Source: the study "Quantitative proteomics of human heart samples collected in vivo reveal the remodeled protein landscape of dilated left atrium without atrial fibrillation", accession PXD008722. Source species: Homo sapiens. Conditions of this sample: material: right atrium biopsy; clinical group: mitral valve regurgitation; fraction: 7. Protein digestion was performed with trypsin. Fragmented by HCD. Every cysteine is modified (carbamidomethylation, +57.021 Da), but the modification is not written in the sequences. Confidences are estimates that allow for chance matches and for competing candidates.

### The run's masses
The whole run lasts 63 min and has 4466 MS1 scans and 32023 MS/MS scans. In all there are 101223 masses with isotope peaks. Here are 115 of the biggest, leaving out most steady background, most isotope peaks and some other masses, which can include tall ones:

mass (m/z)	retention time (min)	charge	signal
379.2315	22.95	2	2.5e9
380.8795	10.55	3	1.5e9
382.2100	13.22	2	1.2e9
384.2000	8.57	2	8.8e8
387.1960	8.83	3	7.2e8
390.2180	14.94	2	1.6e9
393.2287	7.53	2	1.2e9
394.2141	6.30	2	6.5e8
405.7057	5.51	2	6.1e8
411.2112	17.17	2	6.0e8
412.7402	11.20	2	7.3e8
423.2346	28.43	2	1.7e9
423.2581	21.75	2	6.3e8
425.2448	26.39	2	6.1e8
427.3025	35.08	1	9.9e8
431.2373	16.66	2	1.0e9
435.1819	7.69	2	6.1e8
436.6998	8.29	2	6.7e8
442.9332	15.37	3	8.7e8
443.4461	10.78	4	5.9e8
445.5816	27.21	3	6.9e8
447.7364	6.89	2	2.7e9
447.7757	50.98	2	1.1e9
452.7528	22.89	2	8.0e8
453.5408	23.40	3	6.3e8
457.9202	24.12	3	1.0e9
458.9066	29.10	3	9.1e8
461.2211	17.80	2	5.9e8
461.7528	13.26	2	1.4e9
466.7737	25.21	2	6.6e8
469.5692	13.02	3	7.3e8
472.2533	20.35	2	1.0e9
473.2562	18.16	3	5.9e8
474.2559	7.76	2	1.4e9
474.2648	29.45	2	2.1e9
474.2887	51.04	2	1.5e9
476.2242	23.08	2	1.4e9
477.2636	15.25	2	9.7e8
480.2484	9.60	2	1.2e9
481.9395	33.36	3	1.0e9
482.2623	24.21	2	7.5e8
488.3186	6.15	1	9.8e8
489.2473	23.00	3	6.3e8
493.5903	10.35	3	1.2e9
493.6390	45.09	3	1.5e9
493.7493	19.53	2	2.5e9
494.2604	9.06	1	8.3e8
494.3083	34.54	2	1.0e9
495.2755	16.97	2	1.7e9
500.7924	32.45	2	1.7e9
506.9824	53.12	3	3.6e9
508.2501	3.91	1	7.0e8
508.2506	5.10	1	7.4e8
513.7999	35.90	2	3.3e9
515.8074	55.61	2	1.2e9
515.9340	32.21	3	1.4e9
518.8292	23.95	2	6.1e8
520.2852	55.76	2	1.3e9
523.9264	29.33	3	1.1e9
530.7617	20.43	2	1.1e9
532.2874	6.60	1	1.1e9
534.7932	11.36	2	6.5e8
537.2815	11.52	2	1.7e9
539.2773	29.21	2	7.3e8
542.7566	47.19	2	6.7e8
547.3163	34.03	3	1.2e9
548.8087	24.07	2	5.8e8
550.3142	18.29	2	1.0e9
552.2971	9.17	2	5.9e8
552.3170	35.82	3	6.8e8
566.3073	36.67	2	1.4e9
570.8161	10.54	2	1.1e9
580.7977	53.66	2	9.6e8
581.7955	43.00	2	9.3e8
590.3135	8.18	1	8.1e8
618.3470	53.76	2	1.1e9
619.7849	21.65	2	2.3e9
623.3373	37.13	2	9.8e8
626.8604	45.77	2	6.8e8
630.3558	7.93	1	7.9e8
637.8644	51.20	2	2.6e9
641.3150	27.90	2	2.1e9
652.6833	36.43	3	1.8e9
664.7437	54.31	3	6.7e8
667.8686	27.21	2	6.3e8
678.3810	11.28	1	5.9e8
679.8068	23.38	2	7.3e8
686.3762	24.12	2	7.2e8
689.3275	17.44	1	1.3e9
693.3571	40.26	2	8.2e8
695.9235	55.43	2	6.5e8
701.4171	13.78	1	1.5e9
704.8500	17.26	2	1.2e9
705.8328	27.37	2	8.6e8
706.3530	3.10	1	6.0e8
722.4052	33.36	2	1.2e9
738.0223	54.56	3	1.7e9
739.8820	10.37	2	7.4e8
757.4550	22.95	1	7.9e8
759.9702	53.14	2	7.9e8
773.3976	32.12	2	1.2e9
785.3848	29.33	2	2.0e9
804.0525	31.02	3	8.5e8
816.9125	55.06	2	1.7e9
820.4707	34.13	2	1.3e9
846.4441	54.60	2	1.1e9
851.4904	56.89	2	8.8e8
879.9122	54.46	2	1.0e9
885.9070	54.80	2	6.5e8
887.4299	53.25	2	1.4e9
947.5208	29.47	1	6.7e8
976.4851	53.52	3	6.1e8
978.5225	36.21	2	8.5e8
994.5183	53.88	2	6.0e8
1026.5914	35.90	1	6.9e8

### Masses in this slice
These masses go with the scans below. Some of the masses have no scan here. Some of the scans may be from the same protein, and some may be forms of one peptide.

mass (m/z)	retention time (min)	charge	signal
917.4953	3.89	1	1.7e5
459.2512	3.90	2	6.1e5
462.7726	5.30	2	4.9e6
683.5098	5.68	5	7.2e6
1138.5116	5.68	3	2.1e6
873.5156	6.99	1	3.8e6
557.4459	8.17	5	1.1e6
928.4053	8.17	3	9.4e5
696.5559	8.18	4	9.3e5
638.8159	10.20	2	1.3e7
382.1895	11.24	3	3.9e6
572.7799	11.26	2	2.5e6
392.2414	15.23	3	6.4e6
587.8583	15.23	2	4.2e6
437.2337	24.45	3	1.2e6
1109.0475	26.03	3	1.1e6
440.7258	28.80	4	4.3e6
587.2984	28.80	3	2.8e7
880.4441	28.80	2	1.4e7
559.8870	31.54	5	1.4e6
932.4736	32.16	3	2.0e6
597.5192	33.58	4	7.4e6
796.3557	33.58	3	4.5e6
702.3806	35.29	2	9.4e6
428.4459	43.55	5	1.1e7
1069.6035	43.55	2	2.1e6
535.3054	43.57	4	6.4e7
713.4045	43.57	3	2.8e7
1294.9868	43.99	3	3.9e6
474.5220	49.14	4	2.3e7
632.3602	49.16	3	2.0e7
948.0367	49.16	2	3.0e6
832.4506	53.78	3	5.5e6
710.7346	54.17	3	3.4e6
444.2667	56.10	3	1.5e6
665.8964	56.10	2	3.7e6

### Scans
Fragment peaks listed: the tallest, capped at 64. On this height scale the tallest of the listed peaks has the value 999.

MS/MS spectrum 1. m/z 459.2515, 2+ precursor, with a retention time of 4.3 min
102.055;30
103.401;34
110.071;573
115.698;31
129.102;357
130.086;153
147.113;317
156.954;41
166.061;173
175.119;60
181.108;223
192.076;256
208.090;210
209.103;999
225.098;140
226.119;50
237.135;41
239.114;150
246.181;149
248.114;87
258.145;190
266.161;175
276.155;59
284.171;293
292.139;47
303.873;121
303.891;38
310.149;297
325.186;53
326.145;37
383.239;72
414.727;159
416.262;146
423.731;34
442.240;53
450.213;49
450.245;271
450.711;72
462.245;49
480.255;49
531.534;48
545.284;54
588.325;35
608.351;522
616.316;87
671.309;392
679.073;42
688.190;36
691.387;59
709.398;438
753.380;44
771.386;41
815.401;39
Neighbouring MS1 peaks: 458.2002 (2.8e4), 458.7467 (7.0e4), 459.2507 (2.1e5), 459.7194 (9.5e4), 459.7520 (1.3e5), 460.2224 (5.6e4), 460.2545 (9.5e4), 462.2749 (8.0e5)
Annotated peaks: 209.103 b_2, 110.071 imm. H, 608.351 y_5, 709.398 y_6, 129.102 y_1-H2O, 147.113 y_1, 310.149 b_3, 284.171 y_2, 450.245 p-H2O(2+), 181.108 a_2, 266.161 y_2-H2O, 414.727 y_7-H2O(2+), 130.086 y_1-NH3, 239.114 int(HT), 616.316 b_6-H2O, 383.239 y_3, 691.387 y_6-H2O, 325.186 int(PQV), 226.119 int(PQ), 462.245 int(PQVH), 292.139 b_3-H2O, 753.380 b_7-H2O, 237.135 int(VH), 771.386 b_7, 423.731 y_7(2+)
Proposed sequence: AHTPQVHK
Est. probability: 99%
From: Large ribosomal subunit protein uL30m (MRPL30, Q8TCC3)

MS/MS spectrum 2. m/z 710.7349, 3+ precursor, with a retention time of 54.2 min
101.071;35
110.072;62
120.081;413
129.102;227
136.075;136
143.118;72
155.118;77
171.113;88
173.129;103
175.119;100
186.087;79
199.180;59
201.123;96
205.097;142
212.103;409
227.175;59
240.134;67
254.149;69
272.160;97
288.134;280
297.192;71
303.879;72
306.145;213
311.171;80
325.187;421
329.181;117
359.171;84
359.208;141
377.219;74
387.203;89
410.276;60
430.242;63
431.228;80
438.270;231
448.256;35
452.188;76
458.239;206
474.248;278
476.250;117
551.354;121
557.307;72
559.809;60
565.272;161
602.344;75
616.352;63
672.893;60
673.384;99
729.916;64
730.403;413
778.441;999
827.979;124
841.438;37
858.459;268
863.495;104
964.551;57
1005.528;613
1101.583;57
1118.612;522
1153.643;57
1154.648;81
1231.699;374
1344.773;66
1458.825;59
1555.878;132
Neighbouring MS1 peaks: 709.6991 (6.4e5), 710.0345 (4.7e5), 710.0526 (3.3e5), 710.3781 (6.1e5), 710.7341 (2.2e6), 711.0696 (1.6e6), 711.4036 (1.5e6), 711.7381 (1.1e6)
Annotated peaks: 778.441 y_14(2+), 1005.528 y_9, 1118.612 y_10, 325.187 int(PNI), 120.081 imm. F, 730.403 y_7, 212.103 int(PN), 1231.699 y_11, 288.134 b_3-H2O, 474.248 y_4, 858.459 y_8, 438.270 int(PNIL), 306.145 b_3, 458.239 b_5-H2O, 205.097 b_2, 1555.878 y_14, 827.979 y_15(2+), 551.354 int(PNILL), 329.181 int(GTVA), 476.250 b_5, 863.495 y_16(2+), 173.129 int(TV-CO), 175.119 y_1, 673.384 y_6, 272.160 int(TVA), 201.123 int(TV), 387.203 b_4-H2O, 171.113 int(VA), 311.171 int(VPN), 186.087 int(QG), 602.344 y_5, 143.118 int(VA-CO), 557.307 b_6-H2O, 297.192 int(AKP), 254.149 int(TVA-H2O), 1344.773 y_12, 729.916 y_13(2+), 616.352 y_11(2+), 559.809 y_10(2+), 672.893 y_12(2+), 227.175 int(IL), 199.180 int(IL-CO), 1458.825 y_13, 1101.583 y_10-NH3, 841.438 y_8-NH3, 448.256 a_5, 101.071 imm. Q
Proposed sequence: FGTVAVPNILLFQGAKPMAR
Est. probability: 99%
From: Thioredoxin domain-containing protein 15 (TXNDC15, Q96J42)

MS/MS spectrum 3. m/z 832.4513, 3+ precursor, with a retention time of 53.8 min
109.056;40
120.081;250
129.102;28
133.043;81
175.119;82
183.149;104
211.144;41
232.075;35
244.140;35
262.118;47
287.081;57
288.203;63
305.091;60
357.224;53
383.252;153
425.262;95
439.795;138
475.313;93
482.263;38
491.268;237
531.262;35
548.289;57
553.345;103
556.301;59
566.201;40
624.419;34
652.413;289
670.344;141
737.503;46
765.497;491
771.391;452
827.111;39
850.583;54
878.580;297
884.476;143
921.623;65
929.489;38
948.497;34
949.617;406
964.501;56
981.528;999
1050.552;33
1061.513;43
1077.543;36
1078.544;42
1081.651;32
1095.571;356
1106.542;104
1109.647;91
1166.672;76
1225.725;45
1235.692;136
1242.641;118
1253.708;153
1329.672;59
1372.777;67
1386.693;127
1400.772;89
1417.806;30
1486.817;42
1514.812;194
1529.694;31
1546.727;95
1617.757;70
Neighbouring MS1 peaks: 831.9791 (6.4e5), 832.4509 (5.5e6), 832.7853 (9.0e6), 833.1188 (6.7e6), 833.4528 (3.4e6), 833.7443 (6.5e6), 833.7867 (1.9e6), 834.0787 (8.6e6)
Annotated peaks: 981.528 y_8, 765.497 b_7, 771.391 y_6, 949.617 b_9, 1095.571 y_9, 878.580 b_8, 652.413 b_6, 120.081 imm. F, 491.268 y_8(2+), 1514.812 b_14, 383.252 b_7(2+), 1253.708 b_12, 884.476 y_7, 670.344 y_5, 439.795 b_8(2+), 1235.692 b_12-H2O, 1386.693 y_12, 1242.641 y_10, 183.149 int(IP-CO), 553.345 b_5, 425.262 y_3, 1546.727 y_13, 475.313 b_9(2+), 1109.647 b_10, 1400.772 b_13, 175.119 y_1, 133.043 imm. C(cam), 1166.672 b_11, 1617.757 y_14, 1372.777 a_13, 921.623 a_9, 288.203 y_2, 305.091 int(CGS), 1329.672 y_11, 556.301 y_4, 548.289 y_9(2+), 287.081 int(CGS-H2O), 964.501 y_8-NH3, 850.583 a_8, 357.224 b_3, 262.118 int(FN), 737.503 a_7, 1486.817 a_14, 1078.544 y_9-NH3, 211.144 int(IP), 482.263 y_8-H2O(2+), 232.075 int(AC), 244.140 b_2, 624.419 a_6, 1081.651 a_10, 1529.694 y_13-NH3
Proposed sequence: SRIPVVLLACGSFNPITNMHLR
Est. probability: 99%
From: Nicotinamide/nicotinic acid mononucleotide adenylyltransferase 3 (NMNAT3, Q96T66)

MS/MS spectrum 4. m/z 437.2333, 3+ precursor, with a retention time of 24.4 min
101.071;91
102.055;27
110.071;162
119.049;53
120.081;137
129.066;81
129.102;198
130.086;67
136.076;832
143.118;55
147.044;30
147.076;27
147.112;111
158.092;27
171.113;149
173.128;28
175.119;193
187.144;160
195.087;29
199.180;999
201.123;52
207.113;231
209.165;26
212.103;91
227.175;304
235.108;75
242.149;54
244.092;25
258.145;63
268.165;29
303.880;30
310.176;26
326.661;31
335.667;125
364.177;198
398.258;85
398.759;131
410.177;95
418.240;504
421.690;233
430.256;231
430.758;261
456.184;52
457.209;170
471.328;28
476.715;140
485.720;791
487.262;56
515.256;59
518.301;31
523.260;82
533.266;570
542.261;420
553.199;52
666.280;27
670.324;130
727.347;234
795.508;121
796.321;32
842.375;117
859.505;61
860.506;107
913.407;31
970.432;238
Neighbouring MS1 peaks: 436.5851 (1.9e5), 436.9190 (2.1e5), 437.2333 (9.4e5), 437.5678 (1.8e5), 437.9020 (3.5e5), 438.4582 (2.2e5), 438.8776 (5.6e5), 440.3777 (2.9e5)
Annotated peaks: 199.180 a_2, 485.720 y_10(2+), 533.266 y_5, 418.240 y_4, 542.261 y_11(2+), 227.175 b_2, 970.432 y_10, 727.347 y_7, 421.690 y_8(2+), 364.177 y_7(2+), 175.119 y_1, 457.209 y_9(2+), 110.071 imm. H, 171.113 int(IG), 476.715 y_10-H2O(2+), 670.324 y_6, 335.667 y_6(2+), 842.375 y_8, 101.071 int(GA-CO), 129.066 int(GA), 515.256 y_5-H2O, 143.118 int(IG-CO), 242.149 int(IGA), 326.661 y_6-H2O(2+), 913.407 y_9, 195.087 int(GH), 158.092 y_1-NH3, 209.165 b_2-H2O, 244.092 int(GAD)
Proposed sequence: LLIGADGHN(+0.98)SGVR
Est. probability: 99%
From: Ubiquinone biosynthesis monooxygenase COQ6, mitochondrial (COQ6, Q9Y2Z9)

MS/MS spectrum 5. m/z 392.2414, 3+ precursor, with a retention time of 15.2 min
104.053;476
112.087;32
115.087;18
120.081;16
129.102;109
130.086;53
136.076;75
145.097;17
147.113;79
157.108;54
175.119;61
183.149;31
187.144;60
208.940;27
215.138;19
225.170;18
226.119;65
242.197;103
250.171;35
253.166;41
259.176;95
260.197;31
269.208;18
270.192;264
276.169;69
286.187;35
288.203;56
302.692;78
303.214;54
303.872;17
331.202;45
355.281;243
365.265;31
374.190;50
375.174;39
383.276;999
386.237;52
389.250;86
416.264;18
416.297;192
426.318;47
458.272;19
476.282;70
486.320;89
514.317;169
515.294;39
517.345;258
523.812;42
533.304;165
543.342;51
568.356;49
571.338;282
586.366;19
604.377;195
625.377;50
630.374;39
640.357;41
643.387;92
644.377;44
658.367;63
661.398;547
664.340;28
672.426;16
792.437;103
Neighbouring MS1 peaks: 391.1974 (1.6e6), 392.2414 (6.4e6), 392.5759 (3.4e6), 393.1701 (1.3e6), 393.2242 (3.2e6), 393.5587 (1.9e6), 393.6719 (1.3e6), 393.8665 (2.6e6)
Annotated peaks: 383.276 b_3, 661.398 y_6, 104.053 imm. M, 571.338 b_5, 270.192 b_2, 517.345 y_4, 355.281 a_3, 604.377 y_5, 416.297 y_3, 514.317 b_4, 129.102 y_1-H2O, 242.197 a_2, 792.437 y_7, 259.176 y_4(2+), 643.387 y_6-H2O, 486.320 a_4, 147.113 y_1, 302.692 y_5(2+), 658.367 b_6, 187.144 int(TL-CO), 303.214 y_2, 130.086 y_1-NH3, 386.237 p-H2O(3+), 543.342 a_5, 331.202 y_6(2+), 644.377 y_6-NH3, 640.357 b_6-H2O, 253.166 b_2-NH3, 630.374 a_6, 286.187 y_2-NH3, 250.171 y_4-H2O(2+), 112.087 imm. R-NH3, 365.265 b_3-H2O, 215.138 int(TL), 586.366 y_5-H2O, 458.272 int(STLR)
Proposed sequence: RILMGSTLRK
Est. probability: 99%
From: cAMP-dependent protein kinase type I-alpha regulatory subunit (PRKAR1A, P10644) (or a close relative)

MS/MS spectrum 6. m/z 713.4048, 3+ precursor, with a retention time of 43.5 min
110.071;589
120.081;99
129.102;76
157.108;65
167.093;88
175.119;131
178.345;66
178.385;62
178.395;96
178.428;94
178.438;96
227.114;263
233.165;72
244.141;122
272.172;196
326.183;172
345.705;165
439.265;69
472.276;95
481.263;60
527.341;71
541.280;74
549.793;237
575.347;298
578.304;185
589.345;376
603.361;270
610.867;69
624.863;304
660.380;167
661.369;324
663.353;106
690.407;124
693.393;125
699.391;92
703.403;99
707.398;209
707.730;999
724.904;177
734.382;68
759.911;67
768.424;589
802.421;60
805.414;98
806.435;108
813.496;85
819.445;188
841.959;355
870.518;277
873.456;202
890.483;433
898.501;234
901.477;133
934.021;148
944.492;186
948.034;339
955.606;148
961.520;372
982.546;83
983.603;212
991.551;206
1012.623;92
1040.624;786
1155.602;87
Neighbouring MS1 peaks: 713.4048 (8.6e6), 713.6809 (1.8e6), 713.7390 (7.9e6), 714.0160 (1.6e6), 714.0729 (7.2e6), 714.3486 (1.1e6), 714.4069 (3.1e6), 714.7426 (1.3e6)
Annotated peaks: 707.730 p-NH3(3+), 1040.624 b_10, 768.424 y_14(2+), 110.071 imm. H, 890.483 y_7, 589.345 b_11(2+), 961.520 y_8, 841.959 y_15(2+), 948.034 y_17(2+), 624.863 b_12(2+), 870.518 b_8, 603.361 b_5, 227.114 b_2-NH3, 549.793 y_9(2+), 898.501 y_16(2+), 983.603 b_9, 707.398 p-H2O(3+), 873.456 y_7-NH3, 272.172 y_2, 819.445 y_6, 944.492 y_8-NH3, 578.304 y_10(2+), 724.904 b_14(2+), 326.183 b_3-NH3, 660.380 b_13(2+), 345.705 y_5(2+), 934.021 b_17(2+), 955.606 a_9, 175.119 y_1, 690.407 y_5, 244.141 b_2, 806.435 b_15(2+), 663.353 y_12(2+), 120.081 imm. F, 1012.623 a_10, 1155.602 y_10, 813.496 b_7, 982.546 b_18(2+), 541.280 y_9-NH3(2+), 527.341 y_4, 439.265 b_4-NH3, 759.911 y_14-NH3(2+), 157.108 y_1-H2O, 802.421 y_6-NH3, 481.263 y_8(2+)
Proposed sequence: SRVLFPLGLGHAAEYVRPR
Est. probability: 99%
From: Ubiquinone biosynthesis monooxygenase COQ6, mitochondrial (COQ6, Q9Y2Z9)

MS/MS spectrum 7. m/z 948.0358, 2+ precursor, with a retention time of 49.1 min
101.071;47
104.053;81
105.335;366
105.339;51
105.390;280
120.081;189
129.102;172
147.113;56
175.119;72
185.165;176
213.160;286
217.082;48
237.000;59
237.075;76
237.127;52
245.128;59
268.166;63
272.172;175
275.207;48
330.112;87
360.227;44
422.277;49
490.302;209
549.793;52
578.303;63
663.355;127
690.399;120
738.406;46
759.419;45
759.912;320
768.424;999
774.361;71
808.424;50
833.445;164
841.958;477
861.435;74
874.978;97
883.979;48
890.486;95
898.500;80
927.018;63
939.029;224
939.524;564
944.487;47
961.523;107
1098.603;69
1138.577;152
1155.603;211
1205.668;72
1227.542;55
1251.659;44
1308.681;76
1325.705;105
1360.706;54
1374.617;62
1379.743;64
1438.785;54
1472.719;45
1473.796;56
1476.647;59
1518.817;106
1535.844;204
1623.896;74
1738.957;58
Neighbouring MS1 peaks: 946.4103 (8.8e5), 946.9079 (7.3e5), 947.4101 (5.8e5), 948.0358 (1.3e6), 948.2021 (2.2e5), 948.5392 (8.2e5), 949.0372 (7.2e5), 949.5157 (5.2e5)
Against scan 6, the neutral mass is about 243.14 Da lighter. The peaks in common include that scan's y_8, y_9(2+), y_10, y_10(2+), y_12(2+), y_14(2+), y_15(2+) and y_16(2+). Shifted by that mass: that scan's b_5 to 360.227 (b_3 here).
Annotated peaks: 768.424 y_14(2+), 939.524 p-NH3(2+), 841.958 y_15(2+), 759.912 y_14-NH3(2+), 213.160 b_2, 939.029 p-H2O(2+), 1155.603 y_10, 1535.844 y_14, 120.081 imm. F, 185.165 a_2, 272.172 y_2, 833.445 y_15-NH3(2+), 1138.577 y_10-NH3, 663.355 y_12(2+), 690.399 y_5, 961.523 y_8, 1518.817 y_14-NH3, 1325.705 y_12, 890.486 y_7, 898.500 y_16(2+), 1308.681 y_12-NH3, 1623.896 b_15, 175.119 y_1, 1205.668 b_12, 578.303 y_10(2+), 268.166 int(PLG), 245.128 int(FP), 1438.785 y_13, 549.793 y_9(2+), 944.487 y_8-NH3, 759.419 y_14-H2O(2+), 360.227 b_3, 1251.659 y_11-NH3
Proposed sequence: VLFPLGLGHAAEYVRPR
Est. probability: 99%
From: Ubiquinone biosynthesis monooxygenase COQ6, mitochondrial (COQ6, Q9Y2Z9)

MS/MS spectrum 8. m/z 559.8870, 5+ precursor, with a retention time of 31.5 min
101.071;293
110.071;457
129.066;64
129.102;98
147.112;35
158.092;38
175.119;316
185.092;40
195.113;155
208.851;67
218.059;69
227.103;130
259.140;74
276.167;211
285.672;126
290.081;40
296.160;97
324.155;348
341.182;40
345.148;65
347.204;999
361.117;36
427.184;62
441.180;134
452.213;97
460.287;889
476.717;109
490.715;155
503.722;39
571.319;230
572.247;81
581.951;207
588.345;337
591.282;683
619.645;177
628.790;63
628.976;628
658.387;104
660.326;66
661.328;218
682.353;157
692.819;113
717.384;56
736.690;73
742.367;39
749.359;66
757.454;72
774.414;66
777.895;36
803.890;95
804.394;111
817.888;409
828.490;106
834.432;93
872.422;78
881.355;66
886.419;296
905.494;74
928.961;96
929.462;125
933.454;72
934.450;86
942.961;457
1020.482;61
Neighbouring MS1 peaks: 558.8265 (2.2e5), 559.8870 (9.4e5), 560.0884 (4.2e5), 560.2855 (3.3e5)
Annotated peaks: 347.204 y_3, 460.287 y_4, 591.282 b_15(3+), 628.976 b_16(3+), 110.071 imm. H, 942.961 b_16(2+), 817.888 b_14(2+), 324.155 int(PPE), 588.345 y_5, 175.119 y_1, 886.419 b_15(2+), 101.071 imm. Q, 571.319 y_5-NH3, 661.328 b_17(3+), 276.167 y_2, 195.113 int(PP), 490.715 b_9(2+), 441.180 b_8(2+), 227.103 int(PE), 285.672 y_5-H2O(2+), 692.819 b_12(2+), 452.213 int(PPEQ), 934.450 b_16-NH3(2+), 572.247 b_10(2+), 259.140 y_2-NH3, 736.690 b_19(3+), 218.059 b_2, 749.359 b_13(2+), 881.355 b_8, 628.790 b_11(2+), 717.384 y_6, 158.092 y_1-NH3
Proposed sequence: GCGPEKDHVYLQLHHLPPEQLATR
Est. probability: 99%
From: Succinate dehydrogenase [ubiquinone] flavoprotein subunit, mitochondrial (SDHA, P31040)

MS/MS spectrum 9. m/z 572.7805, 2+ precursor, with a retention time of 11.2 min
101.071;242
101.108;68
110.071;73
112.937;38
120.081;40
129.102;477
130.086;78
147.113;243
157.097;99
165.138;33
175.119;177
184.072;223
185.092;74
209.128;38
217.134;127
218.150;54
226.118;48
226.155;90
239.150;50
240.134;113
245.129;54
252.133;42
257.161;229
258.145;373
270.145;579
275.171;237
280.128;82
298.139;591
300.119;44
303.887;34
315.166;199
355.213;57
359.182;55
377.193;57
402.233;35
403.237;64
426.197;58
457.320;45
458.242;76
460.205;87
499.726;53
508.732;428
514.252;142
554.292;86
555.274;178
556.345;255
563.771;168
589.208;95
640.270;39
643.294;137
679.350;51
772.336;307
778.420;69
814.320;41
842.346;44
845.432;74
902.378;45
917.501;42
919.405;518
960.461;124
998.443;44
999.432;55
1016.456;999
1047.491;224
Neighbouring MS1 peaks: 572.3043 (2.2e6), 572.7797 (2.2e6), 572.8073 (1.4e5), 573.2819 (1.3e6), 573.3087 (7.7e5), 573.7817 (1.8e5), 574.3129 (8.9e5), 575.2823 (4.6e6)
Annotated peaks: 1016.456 y_7, 919.405 y_6, 508.732 y_7(2+), 772.336 y_5, 175.119 y_1, 563.771 p-H2O(2+), 514.252 y_3, 643.294 y_4, 226.155 b_2, 460.205 y_6(2+), 110.071 imm. H, 101.108 a_1, 355.213 b_3-H2O, 377.193 y_2, 359.182 y_2-H2O, 999.432 y_7-NH3, 499.726 y_7-H2O(2+), 902.378 y_6-NH3, 998.443 y_7-H2O, 842.346 int(PFEEHW(+15.99)), 120.081 imm. F, 640.270 int(PFEEH), 209.128 b_2-NH3
Proposed sequence: KPFEEHW(+15.99)R
Est. probability: 90%
From: Succinate dehydrogenase [ubiquinone] flavoprotein subunit, mitochondrial (SDHA, P31040)

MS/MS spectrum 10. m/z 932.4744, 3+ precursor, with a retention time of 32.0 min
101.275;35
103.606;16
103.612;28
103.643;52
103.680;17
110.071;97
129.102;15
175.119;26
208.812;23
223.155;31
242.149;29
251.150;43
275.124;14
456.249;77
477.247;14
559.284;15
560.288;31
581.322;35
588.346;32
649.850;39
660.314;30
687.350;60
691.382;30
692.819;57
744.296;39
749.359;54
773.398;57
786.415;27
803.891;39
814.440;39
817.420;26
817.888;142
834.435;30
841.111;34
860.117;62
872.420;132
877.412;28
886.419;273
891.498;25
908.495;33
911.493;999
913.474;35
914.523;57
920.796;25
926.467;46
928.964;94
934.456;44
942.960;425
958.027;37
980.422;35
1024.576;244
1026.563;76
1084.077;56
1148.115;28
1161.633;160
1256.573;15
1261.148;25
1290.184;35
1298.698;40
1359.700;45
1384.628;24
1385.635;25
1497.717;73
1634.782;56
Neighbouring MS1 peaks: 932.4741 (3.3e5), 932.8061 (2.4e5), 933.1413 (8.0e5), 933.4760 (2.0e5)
Same neutral mass as scan 8, in a different charge state. The peaks in common include scan 8's b_12(2+), b_13(2+), b_14(2+), b_15(2+), b_16(2+), y_1 and y_5.
Annotated peaks: 911.493 y_8, 942.960 b_16(2+), 886.419 b_15(2+), 1024.576 y_9, 1161.633 y_10, 817.888 b_14(2+), 110.071 imm. H, 456.249 y_8(2+), 1026.563 y_17(2+), 1497.717 b_13, 860.117 y_22(3+), 692.819 b_12(2+), 1084.077 y_18(2+), 1634.782 b_14, 749.359 b_13(2+), 926.467 p-H2O(3+), 934.456 b_16-NH3(2+), 251.150 int(LH), 1298.698 y_11, 649.850 y_11(2+), 744.296 b_7, 814.440 y_7, 958.027 y_16(2+), 581.322 y_10(2+), 980.422 b_9, 841.111 y_21(3+), 908.495 y_15(2+), 588.346 y_5, 223.155 int(LH-CO), 242.149 int(LQ), 877.412 b_15-H2O(2+), 1148.115 y_19(2+), 175.119 y_1, 1385.635 b_12 M+1, 1384.628 b_12, 1256.573 b_11, 275.124 int(HH)
Proposed sequence: GCGPEKDHVYLQLHHLPPEQLATR
Est. probability: 99%
From: Succinate dehydrogenase [ubiquinone] flavoprotein subunit, mitochondrial (SDHA, P31040)

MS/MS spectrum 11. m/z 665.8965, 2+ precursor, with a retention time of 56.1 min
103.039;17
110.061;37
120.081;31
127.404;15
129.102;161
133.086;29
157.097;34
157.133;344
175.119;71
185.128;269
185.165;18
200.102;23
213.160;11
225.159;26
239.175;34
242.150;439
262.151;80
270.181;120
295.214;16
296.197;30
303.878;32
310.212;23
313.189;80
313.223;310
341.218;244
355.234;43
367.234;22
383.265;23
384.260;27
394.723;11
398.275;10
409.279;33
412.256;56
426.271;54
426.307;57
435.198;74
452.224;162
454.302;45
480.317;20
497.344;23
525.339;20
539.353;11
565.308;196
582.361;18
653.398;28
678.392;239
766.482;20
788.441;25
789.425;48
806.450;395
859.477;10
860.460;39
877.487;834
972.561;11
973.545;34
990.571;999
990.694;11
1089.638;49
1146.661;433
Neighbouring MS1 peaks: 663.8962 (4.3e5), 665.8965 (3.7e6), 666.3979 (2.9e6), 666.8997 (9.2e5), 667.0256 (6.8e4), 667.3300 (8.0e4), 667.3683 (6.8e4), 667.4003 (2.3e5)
Annotated peaks: 990.571 y_8, 877.487 y_7, 242.150 b_3, 1146.661 y_10, 806.450 y_6, 157.133 a_2, 313.223 a_4, 185.128 b_2, 341.218 b_4, 678.392 y_5, 565.308 y_4, 452.224 y_3, 129.102 int(GV-CO), 270.181 int(LGV), 262.151 y_2, 313.189 int(LAQ), 435.198 y_3-NH3, 175.119 y_1, 426.307 a_5, 412.256 int(VLAQ), 426.271 int(LAQL), 1089.638 y_9, 789.425 y_6-NH3, 454.302 b_5, 355.234 int(QLI), 860.460 y_7-NH3, 973.545 y_8-NH3, 157.097 int(GV), 653.398 b_7, 788.441 y_6-H2O, 383.265 int(LGVL), 200.102 int(AQ), 497.344 a_6, 525.339 b_6, 766.482 b_8, 185.165 int(VL-CO), 394.723 y_6-H2O(2+), 213.160 int(VL), 972.561 y_8-H2O, 859.477 y_7-H2O
Proposed sequence: ALGVLAQLIW(+3.99)SR
Est. probability: 90%
From: Citrate synthase, mitochondrial (CS, O75390)

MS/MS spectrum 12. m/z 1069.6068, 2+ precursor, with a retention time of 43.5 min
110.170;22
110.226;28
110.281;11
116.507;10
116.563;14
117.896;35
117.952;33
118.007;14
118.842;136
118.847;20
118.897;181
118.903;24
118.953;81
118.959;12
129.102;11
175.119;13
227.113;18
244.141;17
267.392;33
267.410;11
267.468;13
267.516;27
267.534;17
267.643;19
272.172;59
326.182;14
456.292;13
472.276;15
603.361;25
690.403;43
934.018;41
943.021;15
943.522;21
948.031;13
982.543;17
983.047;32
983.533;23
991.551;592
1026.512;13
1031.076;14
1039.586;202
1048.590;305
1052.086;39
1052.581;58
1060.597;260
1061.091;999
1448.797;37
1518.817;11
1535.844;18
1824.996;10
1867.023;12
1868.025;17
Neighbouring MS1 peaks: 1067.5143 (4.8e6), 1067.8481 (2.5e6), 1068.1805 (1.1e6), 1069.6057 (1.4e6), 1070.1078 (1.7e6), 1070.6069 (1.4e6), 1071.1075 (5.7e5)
The same neutral mass as scan 6, at another charge and at about the same time. The peaks in common include that scan's b_2, b_5, b_17(2+), b_18(2+), y_1, y_2, y_5 and y_17(2+).
Annotated peaks: 1061.091 p-NH3(2+), 1060.597 p-H2O(2+), 272.172 y_2, 690.403 y_5, 934.018 b_17(2+), 1448.797 b_14, 983.047 b_18(2+) M+1, 603.361 b_5, 1535.844 y_14, 227.113 b_2-NH3, 982.543 b_18(2+), 1868.025 b_17 M+1, 244.141 b_2, 326.182 b_3-NH3, 456.292 b_4, 948.031 y_17(2+), 175.119 y_1, 1867.023 b_17, 1518.817 y_14-NH3
Proposed sequence: SRVLFPLGLGHAAEYVRPR
Est. probability: 90%
From: Ubiquinone biosynthesis monooxygenase COQ6, mitochondrial (COQ6, Q9Y2Z9)

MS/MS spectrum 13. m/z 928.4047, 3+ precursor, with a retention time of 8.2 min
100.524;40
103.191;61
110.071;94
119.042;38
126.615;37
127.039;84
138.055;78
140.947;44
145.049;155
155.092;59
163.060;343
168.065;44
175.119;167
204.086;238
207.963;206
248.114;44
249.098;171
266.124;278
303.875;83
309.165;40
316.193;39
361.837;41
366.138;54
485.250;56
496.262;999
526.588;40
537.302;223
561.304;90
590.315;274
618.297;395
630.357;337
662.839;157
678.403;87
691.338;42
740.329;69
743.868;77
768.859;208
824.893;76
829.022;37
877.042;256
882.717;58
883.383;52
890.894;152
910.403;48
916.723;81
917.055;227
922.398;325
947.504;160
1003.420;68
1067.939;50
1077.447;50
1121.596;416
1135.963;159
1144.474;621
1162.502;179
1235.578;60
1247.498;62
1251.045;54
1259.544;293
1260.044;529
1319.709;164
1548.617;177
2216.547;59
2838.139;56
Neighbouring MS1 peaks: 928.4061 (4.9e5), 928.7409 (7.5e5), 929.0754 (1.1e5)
Annotated peaks: 496.262 y_4, 1144.474 b_20(2+), 1260.044 y_22(2+) M+1, 618.297 y_10(2+), 922.398 p-H2O(3+), 1259.544 y_22(2+), 266.124 b_2, 768.859 y_13(2+), 1162.502 y_20(2+), 1548.617 b_14, 249.098 b_2-NH3, 175.119 y_1, 1135.963 b_20-NH3(2+), 890.894 y_15(2+), 110.071 imm. H, 1003.420 b_9, 1247.498 b_11, 1235.578 y_10, 882.717 y_23(3+), 1077.447 y_18(2+), 248.114 b_2-H2O
Proposed sequence: HQGHGIEEDEDVSDGHHHRDPSHR
Est. probability: 90%
From: Sarcoplasmic reticulum histidine-rich calcium-binding protein (HRC, P23327)

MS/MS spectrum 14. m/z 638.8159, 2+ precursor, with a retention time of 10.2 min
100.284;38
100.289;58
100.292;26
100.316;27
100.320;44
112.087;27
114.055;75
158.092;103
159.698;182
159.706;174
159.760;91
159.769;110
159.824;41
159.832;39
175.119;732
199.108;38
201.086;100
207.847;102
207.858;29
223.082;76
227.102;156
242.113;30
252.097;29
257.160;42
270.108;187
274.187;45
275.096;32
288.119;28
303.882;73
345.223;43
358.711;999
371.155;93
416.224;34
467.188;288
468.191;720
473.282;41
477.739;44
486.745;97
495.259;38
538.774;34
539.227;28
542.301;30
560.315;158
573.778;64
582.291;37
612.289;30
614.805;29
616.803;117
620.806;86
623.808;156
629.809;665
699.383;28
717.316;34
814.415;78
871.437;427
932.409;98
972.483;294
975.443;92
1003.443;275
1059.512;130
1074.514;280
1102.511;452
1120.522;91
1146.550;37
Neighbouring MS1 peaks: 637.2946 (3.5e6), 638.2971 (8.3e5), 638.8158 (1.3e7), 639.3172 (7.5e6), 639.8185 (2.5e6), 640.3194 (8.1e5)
Annotated peaks: 358.711 y_6(2+), 175.119 y_1, 629.809 p-H2O(2+), 1102.511 b_11, 871.437 y_8-NH3, 972.483 y_9-NH3, 1074.514 a_11, 1003.443 b_10, 270.108 b_3-H2O, 560.315 y_5, 1059.512 y_10-NH3, 158.092 y_1-NH3, 201.086 b_2, 932.409 b_9, 486.745 y_9-NH3(2+), 371.155 b_4-H2O, 975.443 a_10, 814.415 y_7-NH3, 114.055 b_1, 573.778 y_11-NH3(2+), 274.187 y_2, 345.223 y_3, 257.160 y_2-NH3, 473.282 y_4, 495.259 y_9(2+), 1146.550 y_11-NH3, 582.291 y_11(2+), 717.316 b_7, 538.774 y_10(2+), 416.224 y_7(2+), 542.301 y_5-H2O, 699.383 y_6-NH3, 288.119 b_3, 112.087 imm. R-NH3
Proposed sequence: (+42.01)-ASSTGDRSQAVR
Est. probability: 99%
From: Alanine aminotransferase 1 (GPT, P24298)

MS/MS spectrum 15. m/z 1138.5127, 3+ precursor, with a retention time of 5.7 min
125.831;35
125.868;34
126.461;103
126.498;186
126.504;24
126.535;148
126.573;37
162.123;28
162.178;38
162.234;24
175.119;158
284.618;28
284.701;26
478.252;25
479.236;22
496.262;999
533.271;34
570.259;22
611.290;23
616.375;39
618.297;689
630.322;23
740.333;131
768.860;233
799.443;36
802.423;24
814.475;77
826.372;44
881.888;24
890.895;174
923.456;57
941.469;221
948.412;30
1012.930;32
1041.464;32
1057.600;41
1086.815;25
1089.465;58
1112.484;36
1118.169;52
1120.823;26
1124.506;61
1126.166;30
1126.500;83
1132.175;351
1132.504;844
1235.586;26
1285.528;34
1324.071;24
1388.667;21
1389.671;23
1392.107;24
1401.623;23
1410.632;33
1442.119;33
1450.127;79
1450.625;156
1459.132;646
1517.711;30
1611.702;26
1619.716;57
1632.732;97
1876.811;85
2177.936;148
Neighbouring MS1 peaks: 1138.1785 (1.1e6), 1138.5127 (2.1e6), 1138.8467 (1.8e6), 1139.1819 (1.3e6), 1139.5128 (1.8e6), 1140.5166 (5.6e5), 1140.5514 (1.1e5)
Annotated peaks: 496.262 y_4, 1132.504 p-NH3(3+), 618.297 y_10(2+), 1459.132 b_25(2+), 1132.175 p-H2O(3+), 768.860 y_13(2+), 890.895 y_15(2+), 175.119 y_1, 1450.625 b_25-NH3(2+), 2177.936 b_19, 1632.732 b_14, 1876.811 b_16, 1450.127 b_25-H2O(2+), 1089.465 b_19(2+), 1619.716 b_28(2+), 826.372 y_14(2+), 1012.930 y_17(2+), 948.412 y_16(2+), 1517.711 b_13, 1235.586 y_10, 478.252 y_4-H2O, 1392.107 y_24(2+), 881.888 y_15-H2O(2+), 611.290 y_5, 1401.623 b_24(2+), 1389.671 b_12 M+1, 630.322 b_5, 479.236 y_4-NH3, 1388.667 b_12
Proposed sequence: HQAHRHQGHGIEEDEDVSDGHHHRDPSHR selected as M+1
Est. probability: 90%
From: Sarcoplasmic reticulum histidine-rich calcium-binding protein (HRC, P23327)

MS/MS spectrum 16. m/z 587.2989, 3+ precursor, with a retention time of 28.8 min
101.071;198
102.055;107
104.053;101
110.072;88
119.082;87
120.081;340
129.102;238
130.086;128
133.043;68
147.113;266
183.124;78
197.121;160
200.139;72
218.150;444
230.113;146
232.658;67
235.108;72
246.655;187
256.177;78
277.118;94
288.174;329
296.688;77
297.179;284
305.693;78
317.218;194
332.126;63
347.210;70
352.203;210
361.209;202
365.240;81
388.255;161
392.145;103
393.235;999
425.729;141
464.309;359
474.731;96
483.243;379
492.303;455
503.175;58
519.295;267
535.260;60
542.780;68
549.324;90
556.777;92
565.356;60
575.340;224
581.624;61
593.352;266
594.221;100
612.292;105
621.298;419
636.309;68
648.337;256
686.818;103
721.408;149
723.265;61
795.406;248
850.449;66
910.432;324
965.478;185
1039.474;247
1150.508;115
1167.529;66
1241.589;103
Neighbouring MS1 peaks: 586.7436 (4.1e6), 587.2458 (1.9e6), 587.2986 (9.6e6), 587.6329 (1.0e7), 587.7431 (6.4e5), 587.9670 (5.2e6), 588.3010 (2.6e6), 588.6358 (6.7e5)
Annotated peaks: 393.235 b_3, 492.303 b_4, 218.150 y_2, 621.298 b_10(2+), 483.243 b_8(2+), 464.309 a_4, 120.081 b_2-NH3(2+), 288.174 b_5-H2O(2+), 910.432 y_8, 297.179 b_5(2+), 519.295 y_5, 147.113 y_1, 593.352 b_5, 648.337 y_6, 795.406 y_7, 1039.474 y_9, 129.102 y_1-H2O, 575.340 b_5-H2O, 352.203 b_6-H2O(2+), 361.209 b_6(2+), 101.071 imm. Q, 317.218 y_3, 246.655 b_4(2+), 965.478 b_8, 388.255 y_4, 197.121 b_3(2+), 721.408 b_6, 230.113 int(TQ), 425.729 b_7(2+), 130.086 y_1-NH3, 1150.508 y_10-NH3, 102.055 imm. E, 612.292 b_10-H2O(2+), 1241.589 b_10, 392.145 int(EDF), 686.818 b_11(2+), 104.053 imm. M, 474.731 b_8-NH3(2+), 277.118 int(FE), 556.777 b_9(2+), 110.072 imm. H, 365.240 a_3, 256.177 b_2, 200.139 y_2-H2O, 1167.529 y_10, 850.449 b_7, 332.126 int(EMA), 581.624 p-NH3(3+), 535.260 y_14(3+), 565.356 a_5
Proposed sequence: RVHVTQEDFEMAVAK
Est. probability: 99%
From: 26S proteasome regulatory subunit 8 (PSMC5, P62195)

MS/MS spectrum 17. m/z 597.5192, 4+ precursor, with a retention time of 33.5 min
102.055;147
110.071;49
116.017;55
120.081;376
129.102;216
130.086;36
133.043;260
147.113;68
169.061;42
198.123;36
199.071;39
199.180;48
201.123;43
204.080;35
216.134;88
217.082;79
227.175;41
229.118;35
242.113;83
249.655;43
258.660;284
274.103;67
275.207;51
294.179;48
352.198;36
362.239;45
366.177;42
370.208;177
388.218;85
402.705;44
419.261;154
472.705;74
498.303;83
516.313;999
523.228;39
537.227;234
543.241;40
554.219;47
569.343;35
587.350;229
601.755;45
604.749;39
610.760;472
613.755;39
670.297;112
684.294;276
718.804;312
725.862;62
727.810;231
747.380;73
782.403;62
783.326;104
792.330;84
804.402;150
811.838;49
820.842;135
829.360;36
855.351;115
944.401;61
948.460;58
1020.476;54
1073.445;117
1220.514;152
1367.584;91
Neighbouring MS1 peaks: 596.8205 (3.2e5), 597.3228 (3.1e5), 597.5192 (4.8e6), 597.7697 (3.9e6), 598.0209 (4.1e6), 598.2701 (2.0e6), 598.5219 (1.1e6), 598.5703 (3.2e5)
Annotated peaks: 516.313 y_5, 610.760 b_9(2+), 120.081 imm. F, 718.804 b_11-H2O(2+), 258.660 y_5(2+), 684.294 b_10(2+), 133.043 imm. C(cam), 537.227 b_8(2+), 727.810 b_11(2+), 587.350 y_6, 129.102 y_1-H2O, 370.208 int(PGSK), 419.261 y_4, 1220.514 b_9, 804.402 y_8, 102.055 imm. E, 820.842 b_13(2+), 1073.445 b_8, 783.326 b_12-H2O(2+), 1367.584 b_10, 216.134 int(SK), 792.330 b_12(2+), 498.303 y_5-H2O, 242.113 int(PGS), 217.082 int(SE), 472.705 b_7(2+), 747.380 y_7, 147.113 y_1, 274.103 int(SEG), 944.401 b_7, 1020.476 y_10, 275.207 y_2, 110.071 imm. H, 811.838 b_13-H2O(2+), 294.179 y_6(2+), 362.239 y_3, 601.755 b_9-H2O(2+), 402.705 y_8(2+), 249.655 y_5-H2O(2+), 201.123 a_2, 366.177 b_3, 199.071 int(SE-H2O), 130.086 y_1-NH3, 198.123 int(SK-H2O), 229.118 b_2, 569.343 y_6-H2O
Proposed sequence: IN(+0.98)HCRFDEFFSEGCAPGSKK
Est. probability: 95%
From: Serotransferrin (TF, P02787)

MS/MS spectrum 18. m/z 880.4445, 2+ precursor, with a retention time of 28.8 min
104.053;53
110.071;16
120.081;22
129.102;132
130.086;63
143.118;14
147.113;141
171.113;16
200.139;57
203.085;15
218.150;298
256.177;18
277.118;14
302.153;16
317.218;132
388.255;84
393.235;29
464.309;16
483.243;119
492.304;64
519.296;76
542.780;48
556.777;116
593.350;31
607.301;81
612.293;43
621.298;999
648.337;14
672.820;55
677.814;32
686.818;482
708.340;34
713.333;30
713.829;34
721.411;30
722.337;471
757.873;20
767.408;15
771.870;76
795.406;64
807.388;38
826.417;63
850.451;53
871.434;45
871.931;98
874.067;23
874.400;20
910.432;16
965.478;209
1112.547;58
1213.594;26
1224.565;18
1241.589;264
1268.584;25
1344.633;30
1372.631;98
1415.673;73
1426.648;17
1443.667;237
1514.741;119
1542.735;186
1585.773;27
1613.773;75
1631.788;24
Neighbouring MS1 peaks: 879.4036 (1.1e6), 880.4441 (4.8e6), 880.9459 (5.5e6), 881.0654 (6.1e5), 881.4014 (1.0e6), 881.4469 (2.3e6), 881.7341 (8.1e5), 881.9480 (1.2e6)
Same neutral mass as scan 16, at another charge and at about the same time. Recurring here: that scan's y_1, y_2, y_3, y_4, y_5, y_6, y_7 and y_8.
Annotated peaks: 621.298 b_10(2+), 686.818 b_11(2+), 722.337 b_12(2+), 218.150 y_2, 1241.589 b_10, 1443.667 b_12, 965.478 b_8, 1542.735 b_13, 147.113 y_1, 317.218 y_3, 129.102 y_1-H2O, 483.243 b_8(2+), 1514.741 a_13, 556.777 b_9(2+), 1372.631 b_11, 871.931 p-NH3(2+), 388.255 y_4, 519.296 y_5, 771.870 b_13(2+), 1613.773 b_14, 1415.673 a_12, 492.304 b_4, 795.406 y_7, 130.086 y_1-NH3, 1112.547 b_9, 200.139 y_2-H2O, 850.451 b_7, 104.053 imm. M, 871.434 p-H2O(2+), 612.293 b_10-H2O(2+), 807.388 b_14(2+), 713.829 b_12-NH3(2+), 677.814 b_11-H2O(2+), 593.350 b_5, 713.333 b_12-H2O(2+), 1344.633 a_11, 721.411 b_6, 393.235 b_3, 1585.773 y_14-H2O, 1213.594 a_10, 1268.584 y_11, 120.081 imm. F, 1224.565 b_10-NH3, 256.177 b_2, 1426.648 b_12-NH3, 910.432 y_8, 110.071 imm. H, 464.309 a_4, 302.153 int(MAV), 171.113 int(AV), 203.085 int(MA), 143.118 int(AV-CO), 277.118 int(FE), 648.337 y_6
Proposed sequence: RVHVTQEDFEMAVAK
Est. probability: 99%
From: 26S proteasome regulatory subunit 8 (PSMC5, P62195)

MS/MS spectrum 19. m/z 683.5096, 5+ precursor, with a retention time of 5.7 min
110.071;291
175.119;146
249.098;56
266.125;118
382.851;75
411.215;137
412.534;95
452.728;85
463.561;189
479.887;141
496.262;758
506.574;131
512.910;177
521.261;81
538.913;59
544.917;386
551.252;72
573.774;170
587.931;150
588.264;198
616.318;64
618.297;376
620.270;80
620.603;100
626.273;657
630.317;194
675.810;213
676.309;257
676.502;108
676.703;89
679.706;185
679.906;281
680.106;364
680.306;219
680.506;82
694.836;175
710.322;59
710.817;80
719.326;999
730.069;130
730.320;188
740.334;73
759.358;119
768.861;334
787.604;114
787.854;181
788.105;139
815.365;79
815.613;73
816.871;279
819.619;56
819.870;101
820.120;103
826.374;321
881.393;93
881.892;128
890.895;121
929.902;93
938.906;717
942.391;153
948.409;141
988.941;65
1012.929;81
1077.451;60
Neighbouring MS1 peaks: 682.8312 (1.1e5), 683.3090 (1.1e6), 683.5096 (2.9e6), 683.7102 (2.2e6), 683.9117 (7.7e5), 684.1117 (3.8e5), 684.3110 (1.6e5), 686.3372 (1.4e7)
Annotated peaks: 719.326 y_12(2+), 496.262 y_4, 938.906 b_16(2+), 626.273 b_16(3+), 544.917 b_14(3+), 618.297 y_10(2+), 680.106 p-NH3(5+) M+1, 768.861 y_13(2+), 826.374 y_14(2+), 110.071 imm. H, 679.906 p-NH3(5+), 816.871 b_14(2+), 676.309 y_11(2+) M+1, 680.306 p-NH3(5+) M+2, 675.810 y_11(2+), 588.264 b_15(3+) M+1, 630.317 b_5, 463.561 b_12(3+), 679.706 p-H2O(5+), 512.910 y_13(3+), 694.836 b_12(2+), 573.774 b_10(2+), 587.931 b_15(3+), 175.119 y_1, 948.409 y_16(2+), 479.887 y_12(3+), 506.574 b_13(3+), 881.892 y_15-H2O(2+), 890.895 y_15(2+), 759.358 b_13(2+), 266.125 b_2, 412.534 y_10(3+), 881.393 b_15(2+), 929.902 b_16-H2O(2+), 452.728 y_7(2+), 680.506 p-NH3(5+) M+3, 521.261 y_8(2+), 1012.929 y_17(2+), 710.817 y_12-NH3(2+), 382.851 b_10(3+), 551.252 y_14(3+), 1077.451 y_18(2+), 710.322 y_12-H2O(2+), 249.098 b_2-NH3
Proposed sequence: HQAHRHQGHGIEEDEDVSDGHHHRDPSHR selected as M+1
Est. probability: 99%
From: Sarcoplasmic reticulum histidine-rich calcium-binding protein (HRC, P23327)

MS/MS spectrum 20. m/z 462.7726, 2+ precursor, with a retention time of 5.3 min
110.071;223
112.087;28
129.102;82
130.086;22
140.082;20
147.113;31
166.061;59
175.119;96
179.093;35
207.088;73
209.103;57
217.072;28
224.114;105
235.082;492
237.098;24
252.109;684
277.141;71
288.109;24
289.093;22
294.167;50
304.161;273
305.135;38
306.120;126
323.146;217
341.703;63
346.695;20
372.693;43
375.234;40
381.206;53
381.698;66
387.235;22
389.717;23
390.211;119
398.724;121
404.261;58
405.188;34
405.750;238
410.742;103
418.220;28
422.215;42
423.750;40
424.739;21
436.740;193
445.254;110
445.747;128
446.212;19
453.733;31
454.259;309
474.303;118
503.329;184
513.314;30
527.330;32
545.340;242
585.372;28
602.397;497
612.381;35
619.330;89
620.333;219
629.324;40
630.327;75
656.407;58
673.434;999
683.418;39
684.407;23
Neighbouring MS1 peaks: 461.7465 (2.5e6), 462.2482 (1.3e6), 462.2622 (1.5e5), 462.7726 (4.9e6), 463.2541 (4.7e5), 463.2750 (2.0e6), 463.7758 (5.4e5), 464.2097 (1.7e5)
Annotated peaks: 673.434 y_6, 252.109 b_2, 602.397 y_5, 235.082 b_2-NH3, 454.259 p-NH3(2+), 405.750 y_7(2+), 110.071 imm. H, 323.146 b_3, 503.329 y_4, 306.120 b_3-NH3, 224.114 a_2, 129.102 y_1-H2O, 656.407 y_6-NH3, 404.261 y_3, 209.103 int(HA), 381.206 b_7-NH3(2+), 422.215 b_4, 305.135 b_3-H2O, 405.188 b_4-NH3, 147.113 y_1, 585.372 y_5-NH3, 112.087 imm. R-NH3, 389.717 b_7(2+), 387.235 y_3-NH3, 130.086 y_1-NH3
Proposed sequence: NHAVVTRK
Est. probability: 99%
From: Serotransferrin (TF, P02787)

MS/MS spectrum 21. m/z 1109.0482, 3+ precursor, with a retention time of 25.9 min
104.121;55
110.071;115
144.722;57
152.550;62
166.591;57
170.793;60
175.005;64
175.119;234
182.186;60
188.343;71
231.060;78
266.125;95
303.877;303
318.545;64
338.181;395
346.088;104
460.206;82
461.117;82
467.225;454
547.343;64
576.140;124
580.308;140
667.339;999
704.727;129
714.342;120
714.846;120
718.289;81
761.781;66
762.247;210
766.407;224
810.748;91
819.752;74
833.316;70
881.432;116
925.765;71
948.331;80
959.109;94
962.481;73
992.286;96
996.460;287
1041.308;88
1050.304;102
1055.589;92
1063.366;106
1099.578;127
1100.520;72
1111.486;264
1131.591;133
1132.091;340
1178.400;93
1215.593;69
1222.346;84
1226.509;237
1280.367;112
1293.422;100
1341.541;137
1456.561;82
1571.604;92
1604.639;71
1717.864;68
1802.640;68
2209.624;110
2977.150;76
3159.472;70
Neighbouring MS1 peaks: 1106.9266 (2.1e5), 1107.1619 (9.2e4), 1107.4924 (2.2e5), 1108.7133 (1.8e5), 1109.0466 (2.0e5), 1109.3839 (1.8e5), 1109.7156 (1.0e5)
Annotated peaks: 667.339 y_5, 467.225 y_3, 338.181 y_2, 996.460 y_8, 1111.486 y_9, 1226.509 y_10, 175.119 y_1, 766.407 y_6, 762.247 b_13(2+), 580.308 y_4, 1341.541 y_11, 704.727 b_12(2+), 881.432 y_7, 110.071 imm. H, 1063.366 b_9, 346.088 int(DDD), 1293.422 b_11, 992.286 b_17(2+), 266.125 b_2, 1178.400 b_10, 1571.604 y_13, 810.748 b_14-H2O(2+), 1041.308 b_18-NH3(2+), 1222.346 b_21(2+), 461.117 int(DDDD), 460.206 b_4, 1456.561 y_12, 718.289 b_6, 948.331 b_8, 231.060 int(DD), 819.752 b_14(2+), 925.765 b_16-H2O(2+), 833.316 b_7
Proposed sequence: HQGHEEDDDDDDDDDDDDDDDDVSIEYR selected as M+1
Est. probability: 99%
From: Sarcoplasmic reticulum histidine-rich calcium-binding protein (HRC, P23327)

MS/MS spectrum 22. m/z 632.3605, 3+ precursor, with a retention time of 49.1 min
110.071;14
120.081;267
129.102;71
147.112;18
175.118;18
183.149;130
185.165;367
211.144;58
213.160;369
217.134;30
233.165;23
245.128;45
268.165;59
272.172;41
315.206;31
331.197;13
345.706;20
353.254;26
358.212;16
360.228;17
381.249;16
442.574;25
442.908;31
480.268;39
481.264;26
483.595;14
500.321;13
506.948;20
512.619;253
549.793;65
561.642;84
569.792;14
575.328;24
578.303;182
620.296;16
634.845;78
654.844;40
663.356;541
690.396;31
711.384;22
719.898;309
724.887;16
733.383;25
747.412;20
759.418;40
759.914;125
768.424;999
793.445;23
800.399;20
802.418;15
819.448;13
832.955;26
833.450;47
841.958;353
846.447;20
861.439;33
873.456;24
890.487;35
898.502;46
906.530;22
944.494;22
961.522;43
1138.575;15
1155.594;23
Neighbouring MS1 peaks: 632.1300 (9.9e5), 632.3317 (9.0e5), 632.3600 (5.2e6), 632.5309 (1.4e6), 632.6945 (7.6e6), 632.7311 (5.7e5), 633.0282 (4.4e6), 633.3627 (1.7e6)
The same neutral mass as scan 7, in a different charge state and at about the same time. The peaks in common include scan 7's y_8, y_9(2+), y_10, y_10(2+), y_12(2+), y_14(2+), y_15(2+) and y_16(2+).
Annotated peaks: 768.424 y_14(2+), 663.356 y_12(2+), 213.160 b_2, 185.165 a_2, 841.958 y_15(2+), 719.898 y_13(2+), 120.081 imm. F, 512.619 y_14(3+), 578.303 y_10(2+), 183.149 int(PL-CO), 759.914 y_14-NH3(2+), 561.642 y_15(3+), 634.845 y_11(2+), 549.793 y_9(2+), 268.165 int(PLG), 211.144 int(PL), 833.450 y_15-NH3(2+), 898.502 y_16(2+), 245.128 int(FP), 961.522 y_8, 272.172 y_2, 759.418 y_14-H2O(2+), 654.844 y_12-NH3(2+), 890.487 y_7, 217.134 int(FP-CO), 832.955 y_15-H2O(2+), 481.264 y_8(2+), 873.456 y_7-NH3, 575.328 int(PLGLGH), 1155.594 y_10, 944.494 y_8-NH3, 711.384 y_13-NH3(2+), 345.706 y_5(2+), 175.118 y_1, 360.228 b_3, 381.249 int(PLGL), 358.212 int(LFP), 1138.575 y_10-NH3, 802.418 y_6-NH3, 110.071 imm. H, 569.792 y_10-NH3(2+), 819.448 y_6
Proposed sequence: VLFPLGLGHAAEYVRPR
Est. probability: 99%
From: Ubiquinone biosynthesis monooxygenase COQ6, mitochondrial (COQ6, Q9Y2Z9)

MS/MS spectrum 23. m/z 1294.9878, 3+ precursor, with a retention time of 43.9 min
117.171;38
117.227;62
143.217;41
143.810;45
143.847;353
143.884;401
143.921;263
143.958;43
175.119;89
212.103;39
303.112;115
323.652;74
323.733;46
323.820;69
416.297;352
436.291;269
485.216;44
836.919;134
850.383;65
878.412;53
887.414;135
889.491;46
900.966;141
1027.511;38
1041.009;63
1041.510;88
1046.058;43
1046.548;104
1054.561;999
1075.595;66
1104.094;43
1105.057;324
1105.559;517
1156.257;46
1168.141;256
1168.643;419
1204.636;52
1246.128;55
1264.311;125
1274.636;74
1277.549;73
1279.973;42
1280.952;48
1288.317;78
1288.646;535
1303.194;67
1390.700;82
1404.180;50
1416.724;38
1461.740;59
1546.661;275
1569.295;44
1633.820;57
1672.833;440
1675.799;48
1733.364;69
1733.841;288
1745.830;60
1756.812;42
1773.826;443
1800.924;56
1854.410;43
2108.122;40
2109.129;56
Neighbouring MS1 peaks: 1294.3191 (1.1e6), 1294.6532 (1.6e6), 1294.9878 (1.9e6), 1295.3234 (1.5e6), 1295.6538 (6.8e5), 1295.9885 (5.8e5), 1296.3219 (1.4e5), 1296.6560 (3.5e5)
Annotated peaks: 1054.561 y_19(2+), 1288.646 p-NH3(3+), 1105.559 b_20(2+) M+1, 1773.826 b_16, 1672.833 y_15, 1168.643 y_21(2+) M+1, 416.297 y_3, 1105.057 b_20(2+), 1546.661 b_14, 436.291 int(PPIK), 1168.141 y_21(2+), 900.966 y_16(2+), 887.414 b_16(2+), 836.919 y_15(2+), 303.112 b_3, 175.119 y_1, 1041.510 b_19(2+) M+1, 1390.700 y_12, 1288.317 p-H2O(3+), 1274.636 b_24(2+), 1277.549 b_11, 1733.364 y_31(2+), 1075.595 y_9, 1041.009 b_19(2+), 1745.830 a_16, 1461.740 y_13, 2109.129 y_19 M+1, 1800.924 y_16, 1246.128 b_23(2+), 878.412 b_16-H2O(2+), 1204.636 y_10, 1675.799 b_31(2+), 889.491 y_7, 485.216 b_5-H2O, 1104.094 y_20(2+), 1756.812 b_16-NH3, 2108.122 y_19, 212.103 int(PN)
Proposed sequence: ACALSIEESCRPGDKVPPIKPNAGEESVMNLDKLR selected as M+2
Est. probability: 99%
From: Succinate dehydrogenase [ubiquinone] flavoprotein subunit, mitochondrial (SDHA, P31040)

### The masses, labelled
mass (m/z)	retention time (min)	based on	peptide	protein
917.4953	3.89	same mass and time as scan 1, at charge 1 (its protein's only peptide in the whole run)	AHTPQVHK	MRPL30 (rests on one peptide)
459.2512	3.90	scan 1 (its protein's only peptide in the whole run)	AHTPQVHK	MRPL30 (rests on one peptide)
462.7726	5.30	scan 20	NHAVVTRK	TF
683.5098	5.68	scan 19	HQAHRHQGHGIEEDEDVSDGHHHRDPSHR selected as M+1	HRC
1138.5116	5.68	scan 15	HQAHRHQGHGIEEDEDVSDGHHHRDPSHR selected as M+1	HRC
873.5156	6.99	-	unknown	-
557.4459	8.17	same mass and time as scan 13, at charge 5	HQGHGIEEDEDVSDGHHHRDPSHR	HRC
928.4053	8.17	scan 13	HQGHGIEEDEDVSDGHHHRDPSHR	HRC
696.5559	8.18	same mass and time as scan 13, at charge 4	HQGHGIEEDEDVSDGHHHRDPSHR	HRC
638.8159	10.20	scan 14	(+42.01)-ASSTGDRSQAVR	GPT
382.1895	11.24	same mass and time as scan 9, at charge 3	KPFEEHW(+15.99)R	SDHA
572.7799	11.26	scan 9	KPFEEHW(+15.99)R	SDHA
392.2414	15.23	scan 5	RILMGSTLRK	PRKAR1A (or a close relative)
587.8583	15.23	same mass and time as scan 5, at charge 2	RILMGSTLRK	PRKAR1A (or a close relative)
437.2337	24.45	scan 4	LLIGADGHN(+0.98)SGVR	COQ6
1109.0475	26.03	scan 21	HQGHEEDDDDDDDDDDDDDDDDVSIEYR selected as M+1	HRC
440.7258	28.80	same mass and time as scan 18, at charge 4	RVHVTQEDFEMAVAK	PSMC5
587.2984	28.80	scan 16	RVHVTQEDFEMAVAK	PSMC5
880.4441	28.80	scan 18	RVHVTQEDFEMAVAK	PSMC5
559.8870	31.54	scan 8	GCGPEKDHVYLQLHHLPPEQLATR	SDHA
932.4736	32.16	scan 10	GCGPEKDHVYLQLHHLPPEQLATR	SDHA
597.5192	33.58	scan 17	IN(+0.98)HCRFDEFFSEGCAPGSKK	TF
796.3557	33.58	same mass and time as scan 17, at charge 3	IN(+0.98)HCRFDEFFSEGCAPGSKK	TF
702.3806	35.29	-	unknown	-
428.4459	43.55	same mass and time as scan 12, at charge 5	SRVLFPLGLGHAAEYVRPR	COQ6
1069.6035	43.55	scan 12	SRVLFPLGLGHAAEYVRPR	COQ6
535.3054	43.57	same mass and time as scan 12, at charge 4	SRVLFPLGLGHAAEYVRPR	COQ6
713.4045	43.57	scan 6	SRVLFPLGLGHAAEYVRPR	COQ6
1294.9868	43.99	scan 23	ACALSIEESCRPGDKVPPIKPNAGEESVMNLDKLR selected as M+2	SDHA
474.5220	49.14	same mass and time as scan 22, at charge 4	VLFPLGLGHAAEYVRPR	COQ6
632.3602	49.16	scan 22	VLFPLGLGHAAEYVRPR	COQ6
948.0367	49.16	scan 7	VLFPLGLGHAAEYVRPR	COQ6
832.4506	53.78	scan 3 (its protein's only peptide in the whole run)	SRIPVVLLACGSFNPITNMHLR	NMNAT3 (rests on one peptide)
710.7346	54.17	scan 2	FGTVAVPNILLFQGAKPMAR	TXNDC15
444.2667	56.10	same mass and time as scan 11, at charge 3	ALGVLAQLIW(+3.99)SR	CS
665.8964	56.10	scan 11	ALGVLAQLIW(+3.99)SR	CS

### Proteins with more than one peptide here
- Scans 4, 6, 7, 12 and 22: 3 peptides of Ubiquinone biosynthesis monooxygenase COQ6, mitochondrial (COQ6, Q9Y2Z9). These scans cover residues 203-215 and 342-360 of its 468 residues.
- Scans 8, 9, 10 and 23: 3 peptides of Succinate dehydrogenase [ubiquinone] flavoprotein subunit, mitochondrial (SDHA, P31040). These scans cover residues 356-379, 466-500 and 616-623 of its 664 residues.
- Scans 13, 15, 19 and 21: 3 peptides of Sarcoplasmic reticulum histidine-rich calcium-binding protein (HRC, P23327). These scans cover residues 240-296 of its 699 residues.
- Scans 17 and 20: 2 peptides of Serotransferrin (TF, P02787). These scans cover residues 490-509 and 603-610 of its 698 residues.